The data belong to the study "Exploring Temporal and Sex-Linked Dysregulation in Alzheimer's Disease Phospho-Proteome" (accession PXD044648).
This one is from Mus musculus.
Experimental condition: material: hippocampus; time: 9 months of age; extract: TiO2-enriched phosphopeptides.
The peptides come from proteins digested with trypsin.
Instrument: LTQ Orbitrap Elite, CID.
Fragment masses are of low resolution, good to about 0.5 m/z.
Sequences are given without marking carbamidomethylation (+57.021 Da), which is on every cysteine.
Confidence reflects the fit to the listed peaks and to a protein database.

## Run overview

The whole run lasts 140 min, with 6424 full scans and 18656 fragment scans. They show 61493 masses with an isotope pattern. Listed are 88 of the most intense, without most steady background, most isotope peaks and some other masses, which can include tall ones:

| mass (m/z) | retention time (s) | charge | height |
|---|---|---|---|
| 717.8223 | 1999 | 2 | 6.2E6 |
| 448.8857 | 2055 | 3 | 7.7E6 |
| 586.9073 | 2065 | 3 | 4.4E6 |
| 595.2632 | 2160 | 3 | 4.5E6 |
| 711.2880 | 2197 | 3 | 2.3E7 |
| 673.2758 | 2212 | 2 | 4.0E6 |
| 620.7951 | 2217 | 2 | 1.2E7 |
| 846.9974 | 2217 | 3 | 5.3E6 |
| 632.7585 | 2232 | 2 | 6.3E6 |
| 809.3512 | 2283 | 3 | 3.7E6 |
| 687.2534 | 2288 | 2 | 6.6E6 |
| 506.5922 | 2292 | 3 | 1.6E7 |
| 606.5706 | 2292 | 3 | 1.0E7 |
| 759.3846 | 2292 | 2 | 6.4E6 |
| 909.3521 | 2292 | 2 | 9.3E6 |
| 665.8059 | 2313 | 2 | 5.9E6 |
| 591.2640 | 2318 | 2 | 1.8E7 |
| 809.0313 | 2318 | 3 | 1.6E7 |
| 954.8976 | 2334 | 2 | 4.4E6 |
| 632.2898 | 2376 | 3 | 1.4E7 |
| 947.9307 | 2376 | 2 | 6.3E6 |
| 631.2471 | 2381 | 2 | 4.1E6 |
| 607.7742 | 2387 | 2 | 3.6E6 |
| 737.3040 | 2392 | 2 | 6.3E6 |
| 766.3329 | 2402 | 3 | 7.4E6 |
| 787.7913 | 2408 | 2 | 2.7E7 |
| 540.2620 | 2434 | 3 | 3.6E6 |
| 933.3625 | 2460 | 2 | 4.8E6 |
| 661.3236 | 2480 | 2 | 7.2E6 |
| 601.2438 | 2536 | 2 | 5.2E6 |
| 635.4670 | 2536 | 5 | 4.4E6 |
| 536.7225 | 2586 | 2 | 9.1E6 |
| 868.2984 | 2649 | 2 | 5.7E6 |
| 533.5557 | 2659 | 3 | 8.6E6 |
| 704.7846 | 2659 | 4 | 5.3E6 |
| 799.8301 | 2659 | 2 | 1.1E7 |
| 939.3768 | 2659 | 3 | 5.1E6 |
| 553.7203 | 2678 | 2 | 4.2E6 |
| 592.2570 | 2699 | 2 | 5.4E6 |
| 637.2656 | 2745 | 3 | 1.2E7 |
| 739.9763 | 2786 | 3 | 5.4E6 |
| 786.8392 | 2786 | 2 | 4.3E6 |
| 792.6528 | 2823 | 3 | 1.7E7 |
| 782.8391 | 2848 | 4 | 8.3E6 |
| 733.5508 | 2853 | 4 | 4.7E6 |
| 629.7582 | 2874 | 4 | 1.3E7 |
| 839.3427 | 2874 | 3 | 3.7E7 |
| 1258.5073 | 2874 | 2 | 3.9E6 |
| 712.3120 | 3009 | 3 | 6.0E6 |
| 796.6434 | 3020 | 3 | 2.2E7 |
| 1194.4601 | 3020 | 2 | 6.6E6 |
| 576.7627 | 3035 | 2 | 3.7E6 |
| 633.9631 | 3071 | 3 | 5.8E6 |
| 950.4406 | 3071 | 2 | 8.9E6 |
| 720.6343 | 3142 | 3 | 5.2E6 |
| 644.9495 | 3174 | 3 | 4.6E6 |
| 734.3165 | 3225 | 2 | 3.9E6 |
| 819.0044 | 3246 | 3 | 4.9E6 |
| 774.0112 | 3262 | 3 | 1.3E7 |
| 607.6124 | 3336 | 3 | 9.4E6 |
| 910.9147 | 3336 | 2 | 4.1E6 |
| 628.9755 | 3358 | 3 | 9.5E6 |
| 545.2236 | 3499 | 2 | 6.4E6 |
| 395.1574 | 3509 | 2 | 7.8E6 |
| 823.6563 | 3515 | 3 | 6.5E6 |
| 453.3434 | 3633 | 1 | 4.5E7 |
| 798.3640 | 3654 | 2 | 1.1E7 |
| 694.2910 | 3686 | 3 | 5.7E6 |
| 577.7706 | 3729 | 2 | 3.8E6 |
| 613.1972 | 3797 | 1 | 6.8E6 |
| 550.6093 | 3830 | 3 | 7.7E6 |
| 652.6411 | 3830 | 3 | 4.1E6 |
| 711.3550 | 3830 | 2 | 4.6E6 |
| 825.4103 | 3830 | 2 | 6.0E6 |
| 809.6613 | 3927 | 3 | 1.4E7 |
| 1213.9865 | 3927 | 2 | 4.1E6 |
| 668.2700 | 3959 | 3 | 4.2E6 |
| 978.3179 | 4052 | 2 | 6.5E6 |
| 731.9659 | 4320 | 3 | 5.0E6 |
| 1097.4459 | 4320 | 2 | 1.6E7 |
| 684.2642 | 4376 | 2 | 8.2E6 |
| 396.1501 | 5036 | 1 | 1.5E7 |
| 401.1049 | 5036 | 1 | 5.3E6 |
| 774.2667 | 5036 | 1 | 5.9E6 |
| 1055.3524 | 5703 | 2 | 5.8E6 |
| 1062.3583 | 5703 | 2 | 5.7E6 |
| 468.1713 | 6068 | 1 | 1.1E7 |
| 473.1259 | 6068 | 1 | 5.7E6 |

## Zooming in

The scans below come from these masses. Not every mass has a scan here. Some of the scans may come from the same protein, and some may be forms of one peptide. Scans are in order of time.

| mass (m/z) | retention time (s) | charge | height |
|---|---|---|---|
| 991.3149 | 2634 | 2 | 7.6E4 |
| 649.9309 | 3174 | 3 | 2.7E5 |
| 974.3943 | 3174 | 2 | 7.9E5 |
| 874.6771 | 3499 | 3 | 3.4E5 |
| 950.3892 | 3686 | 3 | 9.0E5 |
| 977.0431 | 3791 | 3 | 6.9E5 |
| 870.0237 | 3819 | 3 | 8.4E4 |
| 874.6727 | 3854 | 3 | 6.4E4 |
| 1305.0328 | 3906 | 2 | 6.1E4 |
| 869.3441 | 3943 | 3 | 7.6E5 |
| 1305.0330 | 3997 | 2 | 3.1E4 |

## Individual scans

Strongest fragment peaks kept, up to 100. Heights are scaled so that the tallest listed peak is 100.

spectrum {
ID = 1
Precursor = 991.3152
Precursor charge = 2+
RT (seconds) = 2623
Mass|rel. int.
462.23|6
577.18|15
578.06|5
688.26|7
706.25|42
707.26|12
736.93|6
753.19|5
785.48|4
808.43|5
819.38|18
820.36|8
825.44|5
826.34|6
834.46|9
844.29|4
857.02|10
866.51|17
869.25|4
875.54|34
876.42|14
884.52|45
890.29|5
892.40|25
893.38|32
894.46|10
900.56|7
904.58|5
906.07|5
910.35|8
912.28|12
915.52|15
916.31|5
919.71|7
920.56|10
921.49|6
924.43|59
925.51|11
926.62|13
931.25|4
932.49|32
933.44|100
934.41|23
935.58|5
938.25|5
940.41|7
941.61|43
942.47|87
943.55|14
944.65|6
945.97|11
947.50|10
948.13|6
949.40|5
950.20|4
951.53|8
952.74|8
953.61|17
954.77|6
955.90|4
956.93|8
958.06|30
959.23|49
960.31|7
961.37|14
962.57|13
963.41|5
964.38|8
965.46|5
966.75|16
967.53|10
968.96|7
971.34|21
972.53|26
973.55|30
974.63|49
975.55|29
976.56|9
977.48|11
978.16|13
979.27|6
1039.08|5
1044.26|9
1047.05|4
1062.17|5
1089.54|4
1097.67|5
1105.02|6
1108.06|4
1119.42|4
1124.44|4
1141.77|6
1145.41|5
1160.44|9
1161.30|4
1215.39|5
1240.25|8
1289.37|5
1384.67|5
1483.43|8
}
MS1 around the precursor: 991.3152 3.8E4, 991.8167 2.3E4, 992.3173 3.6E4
Sequence: ESS[Phospho]DS[Phospho]T[Phospho]NTTIEDEDAK
P(correct): 0.25
Other candidates: ES[Phospho]SDS[Phospho]T[Phospho]NTTIEDEDAK (prob. 0.15); ESS[Phospho]DS[Phospho]TNT[Phospho]TIEDEDAK (prob. 0.10); ES[Phospho]S[Phospho]DS[Phospho]TNTTIEDEDAK (prob. 0.10)
Annotated peaks (first sequence):
942.47 prec-H3PO4(2+)
706.25 y6
819.38 y7
577.18 y5
961.37 b7
707.26 y6+i
920.56 y8
834.46 y14-H3PO4(2+)
1044.26 b8-H2O
1483.43 y12
964.38 b8-H3PO4
820.36 y7+i
688.26 y6-H2O
462.23 y4
921.49 y8+i
1062.17 b8
965.46 b8-H3PO4+i
578.06 y5+i

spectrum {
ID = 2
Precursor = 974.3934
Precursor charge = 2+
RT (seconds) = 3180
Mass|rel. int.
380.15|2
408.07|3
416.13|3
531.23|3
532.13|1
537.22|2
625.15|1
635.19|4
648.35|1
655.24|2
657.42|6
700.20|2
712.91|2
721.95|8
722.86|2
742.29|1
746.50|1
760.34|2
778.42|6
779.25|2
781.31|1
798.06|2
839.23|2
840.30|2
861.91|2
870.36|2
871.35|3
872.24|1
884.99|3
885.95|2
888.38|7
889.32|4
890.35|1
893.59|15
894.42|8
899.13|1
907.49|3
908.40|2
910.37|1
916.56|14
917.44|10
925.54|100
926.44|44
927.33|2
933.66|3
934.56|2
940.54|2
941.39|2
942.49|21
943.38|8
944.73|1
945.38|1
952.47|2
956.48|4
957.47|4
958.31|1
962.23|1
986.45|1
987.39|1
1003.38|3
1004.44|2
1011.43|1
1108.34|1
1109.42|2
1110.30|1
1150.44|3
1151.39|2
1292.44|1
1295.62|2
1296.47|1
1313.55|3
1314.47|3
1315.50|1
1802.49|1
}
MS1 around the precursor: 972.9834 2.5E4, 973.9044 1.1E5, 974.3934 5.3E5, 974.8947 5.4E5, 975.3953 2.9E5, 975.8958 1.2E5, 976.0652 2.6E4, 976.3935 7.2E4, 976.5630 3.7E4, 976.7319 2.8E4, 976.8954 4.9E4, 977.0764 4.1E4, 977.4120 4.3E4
Sequence: [Gln->pyro-Glu]-QNS[Phospho]LEYM[Oxidation]DQNDDRLK
P(correct): 0.99
Other candidates: none
Annotated peaks:
925.54 prec-H3PO4(2+)
721.95 y11(2+)
888.38 y7
657.42 y10(2+)
778.42 y12(2+)
635.19 b5
889.32 y7+i
531.23 y4
1313.55 y10
1003.38 y8
871.35 y7-NH3
416.13 y3
1150.44 y9
408.07 b4-H3PO4
1314.47 y10+i
798.06 b6
861.91 y13(2+)
1004.44 y8+i
1151.39 y9+i
700.20 b6-H3PO4
760.34 y6
537.22 b5-H3PO4
872.24 y7-NH3+i
532.13 y4+i
962.23 b8-H3PO4

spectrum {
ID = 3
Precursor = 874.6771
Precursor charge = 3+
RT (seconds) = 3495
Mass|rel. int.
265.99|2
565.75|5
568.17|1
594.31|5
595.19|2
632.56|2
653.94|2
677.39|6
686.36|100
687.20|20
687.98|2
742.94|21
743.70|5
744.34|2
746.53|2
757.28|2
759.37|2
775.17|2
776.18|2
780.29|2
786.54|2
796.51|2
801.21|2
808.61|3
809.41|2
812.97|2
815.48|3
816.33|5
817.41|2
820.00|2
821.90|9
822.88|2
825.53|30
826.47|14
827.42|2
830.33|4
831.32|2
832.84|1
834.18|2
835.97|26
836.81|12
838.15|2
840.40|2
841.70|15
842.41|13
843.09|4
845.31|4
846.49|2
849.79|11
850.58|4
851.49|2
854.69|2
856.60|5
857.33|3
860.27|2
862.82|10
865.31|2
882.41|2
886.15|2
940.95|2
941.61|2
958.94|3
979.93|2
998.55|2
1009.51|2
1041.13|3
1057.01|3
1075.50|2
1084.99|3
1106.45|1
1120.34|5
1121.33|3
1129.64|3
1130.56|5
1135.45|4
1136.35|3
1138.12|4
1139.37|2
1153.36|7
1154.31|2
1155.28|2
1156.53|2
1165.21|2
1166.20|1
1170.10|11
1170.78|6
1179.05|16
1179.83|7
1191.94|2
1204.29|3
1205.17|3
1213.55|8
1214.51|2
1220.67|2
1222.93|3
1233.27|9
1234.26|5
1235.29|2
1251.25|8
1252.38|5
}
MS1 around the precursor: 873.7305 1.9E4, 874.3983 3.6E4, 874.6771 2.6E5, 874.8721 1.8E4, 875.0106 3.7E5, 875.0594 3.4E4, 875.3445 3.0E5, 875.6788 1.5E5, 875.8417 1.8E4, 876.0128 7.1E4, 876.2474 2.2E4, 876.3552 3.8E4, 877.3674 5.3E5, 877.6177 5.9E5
Sequence: TLSQS[Phospho]S[Phospho]ESGTLPSGPPGHTM[Oxidation]EVSC
P(correct): 0.20
Other candidates: TLS[Phospho]QS[Phospho]SESGTLPSGPPGHTM[Oxidation]EVSC (prob. 0.15); TLS[Phospho]QSS[Phospho]ESGTLPSGPPGHTM[Oxidation]EVSC (prob. 0.15); TLSQS[Phospho]SES[Phospho]GTLPSGPPGHTM[Oxidation]EVSC (prob. 0.15)
Annotated peaks (first sequence):
686.36 y13(2+)
742.94 y14(2+)
1179.05 b22(2+)
842.41 prec-H3PO4(3+)
1170.10 b22-H2O(2+)
1233.27 b11-H2O
821.90 y16(2+)
1234.26 b11-H2O+i
265.99 y2

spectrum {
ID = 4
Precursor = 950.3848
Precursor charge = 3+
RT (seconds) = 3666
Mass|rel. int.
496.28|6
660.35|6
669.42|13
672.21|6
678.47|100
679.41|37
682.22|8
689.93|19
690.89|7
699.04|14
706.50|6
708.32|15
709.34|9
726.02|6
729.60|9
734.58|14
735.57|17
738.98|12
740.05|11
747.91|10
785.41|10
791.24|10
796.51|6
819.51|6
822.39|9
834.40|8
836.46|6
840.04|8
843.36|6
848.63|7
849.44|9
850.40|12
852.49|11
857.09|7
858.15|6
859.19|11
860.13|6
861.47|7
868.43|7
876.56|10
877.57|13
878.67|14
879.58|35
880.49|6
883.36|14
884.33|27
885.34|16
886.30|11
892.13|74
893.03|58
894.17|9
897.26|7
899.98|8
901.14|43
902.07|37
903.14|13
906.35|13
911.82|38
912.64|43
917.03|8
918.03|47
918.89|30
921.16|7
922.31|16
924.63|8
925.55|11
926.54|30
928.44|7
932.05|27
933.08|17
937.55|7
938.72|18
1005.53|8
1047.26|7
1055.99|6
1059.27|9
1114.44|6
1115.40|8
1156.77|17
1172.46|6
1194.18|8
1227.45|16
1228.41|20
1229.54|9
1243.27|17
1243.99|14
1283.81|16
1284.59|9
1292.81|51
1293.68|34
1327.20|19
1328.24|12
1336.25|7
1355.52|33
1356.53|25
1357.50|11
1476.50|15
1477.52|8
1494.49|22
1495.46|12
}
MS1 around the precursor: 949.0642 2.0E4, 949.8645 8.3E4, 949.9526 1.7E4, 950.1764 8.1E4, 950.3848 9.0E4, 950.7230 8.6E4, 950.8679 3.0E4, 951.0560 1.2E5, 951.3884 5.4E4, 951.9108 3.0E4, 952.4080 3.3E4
Sequence: SRTLS[Phospho]QSSES[Phospho]GTLPSGPPGHTMEVSC
P(correct): 0.15
Other candidates: S[Phospho]RTLS[Phospho]QSSESGTLPSGPPGHTMEVSC (prob. 0.10); S[Phospho]RTLSQSSES[Phospho]GTLPSGPPGHTMEVSC (prob. 0.10); SRTLS[Phospho]QSS[Phospho]ESGTLPSGPPGHTMEVSC (prob. 0.10)
Annotated peaks (first sequence):
678.47 y13(2+)
1292.81 b24(2+)
918.03 prec-H3PO4(3+)
1355.52 y13
1356.53 y13+i
1494.49 b13
1327.20 b25-H2O(2+)
1243.27 b23(2+)
708.32 y6-H2O
699.04 b13-H3PO4(2+)
738.98 b13-H2O(2+)
1495.46 b13+i
785.41 y15(2+)
747.91 b13(2+)
822.39 b7-H2O
917.03 b17(2+)
1005.53 y19(2+)
1194.18 b23-H3PO4(2+)
840.04 b15(2+)
848.63 y17-H3PO4(2+)
1336.25 b25(2+)
819.51 b16-H3PO4(2+)
1114.44 y10

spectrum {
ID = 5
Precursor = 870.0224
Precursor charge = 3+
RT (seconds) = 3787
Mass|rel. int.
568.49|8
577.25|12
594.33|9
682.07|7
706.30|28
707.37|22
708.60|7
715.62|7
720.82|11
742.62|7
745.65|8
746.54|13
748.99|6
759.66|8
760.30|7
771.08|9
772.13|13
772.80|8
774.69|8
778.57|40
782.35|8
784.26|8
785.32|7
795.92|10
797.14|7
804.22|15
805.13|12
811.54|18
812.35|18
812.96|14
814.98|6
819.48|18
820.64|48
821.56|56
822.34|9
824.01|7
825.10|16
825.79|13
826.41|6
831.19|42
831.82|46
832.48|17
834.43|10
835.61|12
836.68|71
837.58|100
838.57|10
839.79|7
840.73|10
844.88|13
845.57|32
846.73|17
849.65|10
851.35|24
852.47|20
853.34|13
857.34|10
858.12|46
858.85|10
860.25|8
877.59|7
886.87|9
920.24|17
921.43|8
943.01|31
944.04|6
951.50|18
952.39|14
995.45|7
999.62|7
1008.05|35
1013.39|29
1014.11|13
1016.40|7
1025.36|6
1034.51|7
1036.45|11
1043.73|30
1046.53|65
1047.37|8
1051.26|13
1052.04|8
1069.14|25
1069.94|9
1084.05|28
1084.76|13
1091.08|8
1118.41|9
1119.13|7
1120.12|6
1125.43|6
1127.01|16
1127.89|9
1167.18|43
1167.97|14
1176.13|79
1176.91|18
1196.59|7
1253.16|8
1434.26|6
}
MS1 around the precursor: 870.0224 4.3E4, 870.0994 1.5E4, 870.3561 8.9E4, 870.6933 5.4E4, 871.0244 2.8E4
Sequence: GSLPPAALES[Phospho]SDS[Phospho]TNTTIEDEDAK
P(correct): 0.25
Other candidates: GSLPPAALES[Phospho]SDST[Phospho]NTTIEDEDAK (prob. 0.15); GSLPPAALES[Phospho]S[Phospho]DSTNTTIEDEDAK (prob. 0.15); GSLPPAALESS[Phospho]DS[Phospho]TNTTIEDEDAK (prob. 0.10)
Annotated peaks (first sequence):
837.58 prec-H3PO4(3+)
1176.13 y21(2+)
1008.05 y17(2+)
1043.73 y18(2+)
706.30 y6
951.50 y16(2+)
819.48 y7
920.24 y8
844.88 b16(2+)
577.25 y5
795.92 b16-H3PO4(2+)
594.33 b7
568.49 y10(2+)
921.43 y8+i
1016.40 b19(2+)

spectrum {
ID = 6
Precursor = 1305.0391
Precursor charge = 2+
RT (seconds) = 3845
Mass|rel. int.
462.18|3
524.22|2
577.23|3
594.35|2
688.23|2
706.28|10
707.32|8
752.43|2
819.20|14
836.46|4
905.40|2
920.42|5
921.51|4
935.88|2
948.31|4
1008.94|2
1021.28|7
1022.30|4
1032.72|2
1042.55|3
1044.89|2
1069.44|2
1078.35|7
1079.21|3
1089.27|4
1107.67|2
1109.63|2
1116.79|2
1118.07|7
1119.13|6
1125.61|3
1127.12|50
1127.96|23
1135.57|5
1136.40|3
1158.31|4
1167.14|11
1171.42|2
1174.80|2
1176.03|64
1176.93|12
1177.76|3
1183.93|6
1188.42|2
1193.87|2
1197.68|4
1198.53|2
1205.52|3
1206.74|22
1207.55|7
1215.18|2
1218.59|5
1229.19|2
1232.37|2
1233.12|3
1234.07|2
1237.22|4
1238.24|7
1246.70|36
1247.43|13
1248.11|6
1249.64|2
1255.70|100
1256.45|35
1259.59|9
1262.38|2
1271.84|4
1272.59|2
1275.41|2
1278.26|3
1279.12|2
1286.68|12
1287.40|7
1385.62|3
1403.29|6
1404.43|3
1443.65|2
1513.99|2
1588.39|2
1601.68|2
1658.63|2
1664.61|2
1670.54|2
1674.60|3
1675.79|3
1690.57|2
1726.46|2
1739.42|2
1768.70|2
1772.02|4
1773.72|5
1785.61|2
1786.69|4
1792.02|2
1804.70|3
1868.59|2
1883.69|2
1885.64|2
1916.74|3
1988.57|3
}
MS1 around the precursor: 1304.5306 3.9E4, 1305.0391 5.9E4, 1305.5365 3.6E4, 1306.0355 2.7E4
Sequence: GSLPPAALES[Phospho]SDST[Phospho]NTTIEDEDAK isolated at M+1
P(correct): 0.40
Other candidates: GSLPPAALES[Phospho]SDS[Phospho]TNTTIEDEDAK isolated at M+1 (prob. 0.25); GSLPPAALESS[Phospho]DST[Phospho]NTTIEDEDAK isolated at M+1 (prob. 0.10); GSLPPAALES[Phospho]SDSTNT[Phospho]TIEDEDAK isolated at M+1 (prob. 0.05)
Annotated peaks (first sequence):
1255.70 prec-H3PO4(2+)
1176.03 y21(2+)
1127.12 y21-H3PO4(2+) or y20(2+)
819.20 y7
1167.14 y21-H2O(2+)
706.28 y6
1021.28 y9
1403.29 y12
1218.59 y11-H3PO4
920.42 y8
1022.30 y9+i
836.46 b9
577.23 y5
1674.60 y15-H3PO4
1404.43 y12+i
1916.74 y17-H3PO4
1205.52 b12
1804.70 b18-H3PO4
1675.79 y15-H3PO4+i
462.18 y4
905.40 b10-H3PO4
688.23 y6-H2O
1232.37 y22(2+)
1588.39 y14-NH3
1670.54 b16-H2O
1885.64 b18-NH3

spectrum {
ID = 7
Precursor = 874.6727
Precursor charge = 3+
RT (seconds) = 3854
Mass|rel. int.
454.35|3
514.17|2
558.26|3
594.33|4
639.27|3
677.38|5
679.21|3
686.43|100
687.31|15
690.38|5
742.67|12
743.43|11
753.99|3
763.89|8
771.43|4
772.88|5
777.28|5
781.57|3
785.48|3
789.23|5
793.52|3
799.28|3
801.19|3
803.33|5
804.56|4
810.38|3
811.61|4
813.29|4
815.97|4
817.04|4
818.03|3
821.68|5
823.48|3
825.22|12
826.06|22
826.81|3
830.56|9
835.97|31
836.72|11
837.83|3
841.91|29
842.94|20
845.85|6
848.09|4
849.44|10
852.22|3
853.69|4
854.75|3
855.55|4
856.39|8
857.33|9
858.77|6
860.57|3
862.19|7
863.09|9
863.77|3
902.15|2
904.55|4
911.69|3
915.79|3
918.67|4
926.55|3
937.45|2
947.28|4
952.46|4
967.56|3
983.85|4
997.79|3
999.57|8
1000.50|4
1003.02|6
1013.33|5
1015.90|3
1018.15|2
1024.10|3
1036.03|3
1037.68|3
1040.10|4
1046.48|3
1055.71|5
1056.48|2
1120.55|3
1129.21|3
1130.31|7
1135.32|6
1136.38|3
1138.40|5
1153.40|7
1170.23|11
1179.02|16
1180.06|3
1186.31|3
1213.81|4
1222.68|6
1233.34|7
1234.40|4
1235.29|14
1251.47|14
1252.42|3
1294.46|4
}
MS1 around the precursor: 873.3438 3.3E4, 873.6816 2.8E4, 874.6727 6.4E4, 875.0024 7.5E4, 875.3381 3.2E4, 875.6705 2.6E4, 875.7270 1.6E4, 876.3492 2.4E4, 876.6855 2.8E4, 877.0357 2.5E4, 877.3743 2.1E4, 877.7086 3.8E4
Sequence: TLSQS[Phospho]SES[Phospho]GTLPSGPPGHTM[Oxidation]EVSC
P(correct): 0.35
Other candidates: TLS[Phospho]QSSES[Phospho]GTLPSGPPGHTM[Oxidation]EVSC (prob. 0.20); T[Phospho]LSQSSES[Phospho]GTLPSGPPGHTM[Oxidation]EVSC (prob. 0.15); TLSQSS[Phospho]ES[Phospho]GTLPSGPPGHTM[Oxidation]EVSC (prob. 0.10)
Annotated peaks (first sequence):
686.43 y13(2+)
1179.02 b22(2+)
1251.47 b11
742.67 y14(2+)
1170.23 b22-H2O(2+)
1138.40 b10
813.29 b7
1252.42 b11+i
1015.90 b20-H3PO4(2+)

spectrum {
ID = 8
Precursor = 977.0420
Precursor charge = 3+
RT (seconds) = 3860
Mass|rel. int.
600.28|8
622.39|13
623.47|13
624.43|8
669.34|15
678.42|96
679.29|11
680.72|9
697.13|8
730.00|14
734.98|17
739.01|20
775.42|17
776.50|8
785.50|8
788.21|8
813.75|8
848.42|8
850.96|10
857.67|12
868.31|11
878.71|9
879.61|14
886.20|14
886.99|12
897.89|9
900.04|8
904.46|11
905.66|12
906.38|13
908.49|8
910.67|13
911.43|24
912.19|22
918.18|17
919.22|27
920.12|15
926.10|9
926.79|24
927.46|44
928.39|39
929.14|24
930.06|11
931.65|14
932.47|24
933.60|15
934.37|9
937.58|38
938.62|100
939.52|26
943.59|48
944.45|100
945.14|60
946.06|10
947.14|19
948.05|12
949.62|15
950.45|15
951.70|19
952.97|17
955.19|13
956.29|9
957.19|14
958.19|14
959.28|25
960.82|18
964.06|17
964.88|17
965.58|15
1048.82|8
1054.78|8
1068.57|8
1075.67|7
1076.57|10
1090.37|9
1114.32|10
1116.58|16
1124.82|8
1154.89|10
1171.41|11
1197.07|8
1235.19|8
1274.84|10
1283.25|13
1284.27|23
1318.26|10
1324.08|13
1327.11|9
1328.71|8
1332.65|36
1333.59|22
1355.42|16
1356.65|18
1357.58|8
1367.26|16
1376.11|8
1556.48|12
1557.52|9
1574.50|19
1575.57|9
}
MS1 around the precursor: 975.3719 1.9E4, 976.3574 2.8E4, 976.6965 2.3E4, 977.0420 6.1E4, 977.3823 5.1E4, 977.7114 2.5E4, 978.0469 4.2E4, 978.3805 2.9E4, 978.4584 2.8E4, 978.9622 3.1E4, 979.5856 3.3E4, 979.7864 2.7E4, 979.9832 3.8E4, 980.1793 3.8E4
Sequence: S[Phospho]RTLS[Phospho]QSSES[Phospho]GTLPSGPPGHTMEVSC
P(correct): 0.05
Other candidates: SRTLS[Phospho]QS[Phospho]SES[Phospho]GTLPSGPPGHTMEVSC (prob. 0.05); SRTLS[Phospho]QS[Phospho]S[Phospho]ESGTLPSGPPGHTMEVSC (prob. 0.05); SRTLS[Phospho]QSS[Phospho]ES[Phospho]GTLPSGPPGHTMEVSC (prob. 0.05)
Annotated peaks (first sequence):
944.45 prec-H3PO4(3+)
678.42 y13(2+)
1332.65 b24(2+)
739.01 b13-H3PO4(2+)
1574.50 b13
734.98 y14(2+)
1355.42 y13
1283.25 b23(2+)
1171.41 y11
1114.32 y10
680.72 b11(2+)
1327.11 b25-H3PO4(2+)
1575.57 b13+i
1376.11 b25(2+)
785.50 y15(2+)
848.42 y17-H3PO4(2+)
813.75 y16(2+)
1048.82 y20(2+)

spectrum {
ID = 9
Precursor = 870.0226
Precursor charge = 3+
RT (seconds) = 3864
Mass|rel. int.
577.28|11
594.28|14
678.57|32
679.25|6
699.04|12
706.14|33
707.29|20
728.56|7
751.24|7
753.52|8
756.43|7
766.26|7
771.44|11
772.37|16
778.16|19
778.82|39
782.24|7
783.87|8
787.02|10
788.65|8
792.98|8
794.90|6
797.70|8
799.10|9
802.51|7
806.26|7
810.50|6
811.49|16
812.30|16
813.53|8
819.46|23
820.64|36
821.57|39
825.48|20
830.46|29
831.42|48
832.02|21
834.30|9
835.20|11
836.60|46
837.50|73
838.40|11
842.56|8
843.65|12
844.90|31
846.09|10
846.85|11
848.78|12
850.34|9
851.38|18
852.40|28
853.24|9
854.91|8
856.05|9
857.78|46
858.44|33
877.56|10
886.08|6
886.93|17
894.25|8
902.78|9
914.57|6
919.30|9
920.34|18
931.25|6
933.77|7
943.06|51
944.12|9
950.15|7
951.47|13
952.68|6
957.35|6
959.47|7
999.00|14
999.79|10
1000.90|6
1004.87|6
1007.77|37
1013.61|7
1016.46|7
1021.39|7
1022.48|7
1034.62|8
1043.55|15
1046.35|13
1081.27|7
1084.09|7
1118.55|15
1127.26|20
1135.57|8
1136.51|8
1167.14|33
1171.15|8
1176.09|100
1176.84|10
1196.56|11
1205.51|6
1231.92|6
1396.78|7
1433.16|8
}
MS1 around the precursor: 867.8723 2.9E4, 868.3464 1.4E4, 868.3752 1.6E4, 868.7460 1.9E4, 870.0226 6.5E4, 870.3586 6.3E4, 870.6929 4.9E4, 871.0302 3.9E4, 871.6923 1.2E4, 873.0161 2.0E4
Sequence: GSLPPAALES[Phospho]SDS[Phospho]TNTTIEDEDAK
P(correct): 0.35
Other candidates: GSLPPAALESS[Phospho]DS[Phospho]TNTTIEDEDAK (prob. 0.20); GSLPPAALES[Phospho]S[Phospho]DSTNTTIEDEDAK (prob. 0.15); GSLPPAALES[Phospho]SDST[Phospho]NTTIEDEDAK (prob. 0.15)
Annotated peaks (first sequence):
1176.09 y21(2+)
837.50 prec-H3PO4(3+)
943.06 b18-H2O(2+)
1007.77 y17(2+)
706.14 y6
844.90 b16(2+)
819.46 y7
1127.26 y20(2+) or y21-H3PO4(2+)
920.34 y8
886.93 y15(2+)
1043.55 y18(2+)
594.28 b7
951.47 y16(2+)
577.28 y5
902.78 b18-H3PO4(2+) or y16-H3PO4(2+)
1135.57 y10
1021.39 y9
1016.46 b19(2+)
1205.51 b12

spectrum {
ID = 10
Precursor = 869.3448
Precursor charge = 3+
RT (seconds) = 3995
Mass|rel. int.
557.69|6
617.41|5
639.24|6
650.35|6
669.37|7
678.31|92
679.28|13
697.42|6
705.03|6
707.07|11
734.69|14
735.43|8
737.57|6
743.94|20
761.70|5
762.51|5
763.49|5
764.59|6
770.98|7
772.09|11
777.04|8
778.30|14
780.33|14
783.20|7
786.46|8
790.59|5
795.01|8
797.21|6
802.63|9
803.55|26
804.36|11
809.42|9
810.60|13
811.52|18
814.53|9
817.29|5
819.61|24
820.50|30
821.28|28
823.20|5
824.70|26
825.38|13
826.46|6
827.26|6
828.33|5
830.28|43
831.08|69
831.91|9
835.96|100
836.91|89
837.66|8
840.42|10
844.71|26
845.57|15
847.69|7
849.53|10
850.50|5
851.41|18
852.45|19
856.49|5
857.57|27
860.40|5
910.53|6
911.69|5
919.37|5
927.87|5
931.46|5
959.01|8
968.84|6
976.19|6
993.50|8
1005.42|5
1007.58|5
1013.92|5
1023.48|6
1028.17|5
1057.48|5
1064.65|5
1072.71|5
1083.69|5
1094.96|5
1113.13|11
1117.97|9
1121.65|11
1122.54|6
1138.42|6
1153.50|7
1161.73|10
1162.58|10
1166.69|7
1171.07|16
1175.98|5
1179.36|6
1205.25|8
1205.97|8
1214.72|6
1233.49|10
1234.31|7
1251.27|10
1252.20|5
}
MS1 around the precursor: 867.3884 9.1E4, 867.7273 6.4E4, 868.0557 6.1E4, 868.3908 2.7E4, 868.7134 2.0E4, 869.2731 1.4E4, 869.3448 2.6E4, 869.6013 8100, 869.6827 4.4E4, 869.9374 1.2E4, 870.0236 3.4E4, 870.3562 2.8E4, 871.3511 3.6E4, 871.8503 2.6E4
Sequence: TLS[Phospho]QSS[Phospho]ESGTLPSGPPGHTMEVSC
P(correct): 0.15
Other candidates: T[Phospho]LSQSS[Phospho]ESGTLPSGPPGHTMEVSC (prob. 0.10); TLSQS[Phospho]S[Phospho]ESGTLPSGPPGHTMEVSC (prob. 0.10); TLS[Phospho]QS[Phospho]SESGTLPSGPPGHTMEVSC (prob. 0.10)
Annotated peaks (first sequence):
678.31 y13(2+)
857.57 y17(2+)
1171.07 b22(2+)
734.69 y14(2+)
1121.65 b21(2+)
1251.27 b11
1233.49 b11-H2O
795.01 b16-H3PO4(2+)
1234.31 b11-H2O+i
1138.42 b10
1252.20 b11+i

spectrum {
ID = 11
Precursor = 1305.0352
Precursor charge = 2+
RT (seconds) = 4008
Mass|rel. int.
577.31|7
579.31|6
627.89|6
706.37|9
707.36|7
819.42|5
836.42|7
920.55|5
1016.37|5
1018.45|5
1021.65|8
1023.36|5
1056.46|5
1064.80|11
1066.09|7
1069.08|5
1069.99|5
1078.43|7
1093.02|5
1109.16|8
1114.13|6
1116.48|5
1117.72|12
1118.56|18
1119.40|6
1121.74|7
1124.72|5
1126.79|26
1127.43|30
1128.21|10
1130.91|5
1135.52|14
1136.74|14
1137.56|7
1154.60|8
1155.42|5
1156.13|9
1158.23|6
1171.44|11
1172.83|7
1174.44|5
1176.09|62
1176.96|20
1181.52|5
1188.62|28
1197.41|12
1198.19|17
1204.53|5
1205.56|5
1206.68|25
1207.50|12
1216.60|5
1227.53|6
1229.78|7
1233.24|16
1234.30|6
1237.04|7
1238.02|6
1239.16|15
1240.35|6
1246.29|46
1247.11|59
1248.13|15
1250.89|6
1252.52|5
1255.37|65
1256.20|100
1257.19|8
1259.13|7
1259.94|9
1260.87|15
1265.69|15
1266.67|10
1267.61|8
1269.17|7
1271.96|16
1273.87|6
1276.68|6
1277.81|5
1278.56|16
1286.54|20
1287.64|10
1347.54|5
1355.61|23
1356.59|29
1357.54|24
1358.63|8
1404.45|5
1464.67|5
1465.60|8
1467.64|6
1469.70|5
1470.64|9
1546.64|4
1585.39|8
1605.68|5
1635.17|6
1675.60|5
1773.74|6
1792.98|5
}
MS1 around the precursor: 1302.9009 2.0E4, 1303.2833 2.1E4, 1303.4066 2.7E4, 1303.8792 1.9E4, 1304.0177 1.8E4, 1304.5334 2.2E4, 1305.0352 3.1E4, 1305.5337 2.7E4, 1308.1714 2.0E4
Sequence: GSLPPAALES[Phospho]SDS[Phospho]TNTTIEDEDAK isolated at M+1
P(correct): 0.45
Other candidates: GSLPPAALES[Phospho]S[Phospho]DSTNTTIEDEDAK isolated at M+1 (prob. 0.25); GSLPPAALESS[Phospho]DS[Phospho]TNTTIEDEDAK isolated at M+1 (prob. 0.10); GSLPPAALES[Phospho]SDST[Phospho]NTTIEDEDAK isolated at M+1 (prob. 0.10)
Annotated peaks (first sequence):
1255.37 prec-H3PO4(2+)
1176.09 y21(2+)
1127.43 y20(2+)
1118.56 y10-NH3 or y20-H2O(2+)
1135.52 y10
706.37 y6
1021.65 y9
577.31 y5
836.42 b9
819.42 y7
1605.68 y14
920.55 y8
1205.56 b12

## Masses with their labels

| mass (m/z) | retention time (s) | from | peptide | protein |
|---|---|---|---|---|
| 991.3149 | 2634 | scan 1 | ESS[Phospho]DS[Phospho]T[Phospho]NTTIEDEDAK (only a guess) | Camk2b, if the peptide is right |
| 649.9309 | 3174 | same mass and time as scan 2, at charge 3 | [Gln->pyro-Glu]-QNS[Phospho]LEYM[Oxidation]DQNDDRLK | Hepacam |
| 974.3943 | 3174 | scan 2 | [Gln->pyro-Glu]-QNS[Phospho]LEYM[Oxidation]DQNDDRLK | Hepacam |
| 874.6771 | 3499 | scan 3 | TLSQS[Phospho]S[Phospho]ESGTLPSGPPGHTM[Oxidation]EVSC (only a guess) | Ndrg2, if the peptide is right |
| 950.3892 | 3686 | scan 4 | SRTLS[Phospho]QSSES[Phospho]GTLPSGPPGHTMEVSC (only a guess) | Ndrg2, if the peptide is right |
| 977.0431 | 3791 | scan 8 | S[Phospho]RTLS[Phospho]QSSES[Phospho]GTLPSGPPGHTMEVSC (only a guess) | Ndrg2, if the peptide is right |
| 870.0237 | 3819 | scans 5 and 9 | GSLPPAALES[Phospho]SDS[Phospho]TNTTIEDEDAK (site uncertain) | a variant or close relative of Camk2b |
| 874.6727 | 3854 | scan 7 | TLSQS[Phospho]SES[Phospho]GTLPSGPPGHTM[Oxidation]EVSC (site uncertain) | Ndrg2 |
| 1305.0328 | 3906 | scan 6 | GSLPPAALES[Phospho]SDST[Phospho]NTTIEDEDAK isolated at M+1 (only a guess) | a variant or close relative of Camk2b, if the peptide is right |
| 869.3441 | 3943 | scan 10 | TLS[Phospho]QSS[Phospho]ESGTLPSGPPGHTMEVSC (only a guess) | Ndrg2, if the peptide is right |
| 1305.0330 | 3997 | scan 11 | GSLPPAALES[Phospho]SDS[Phospho]TNTTIEDEDAK isolated at M+1 (site uncertain) | a variant or close relative of Camk2b |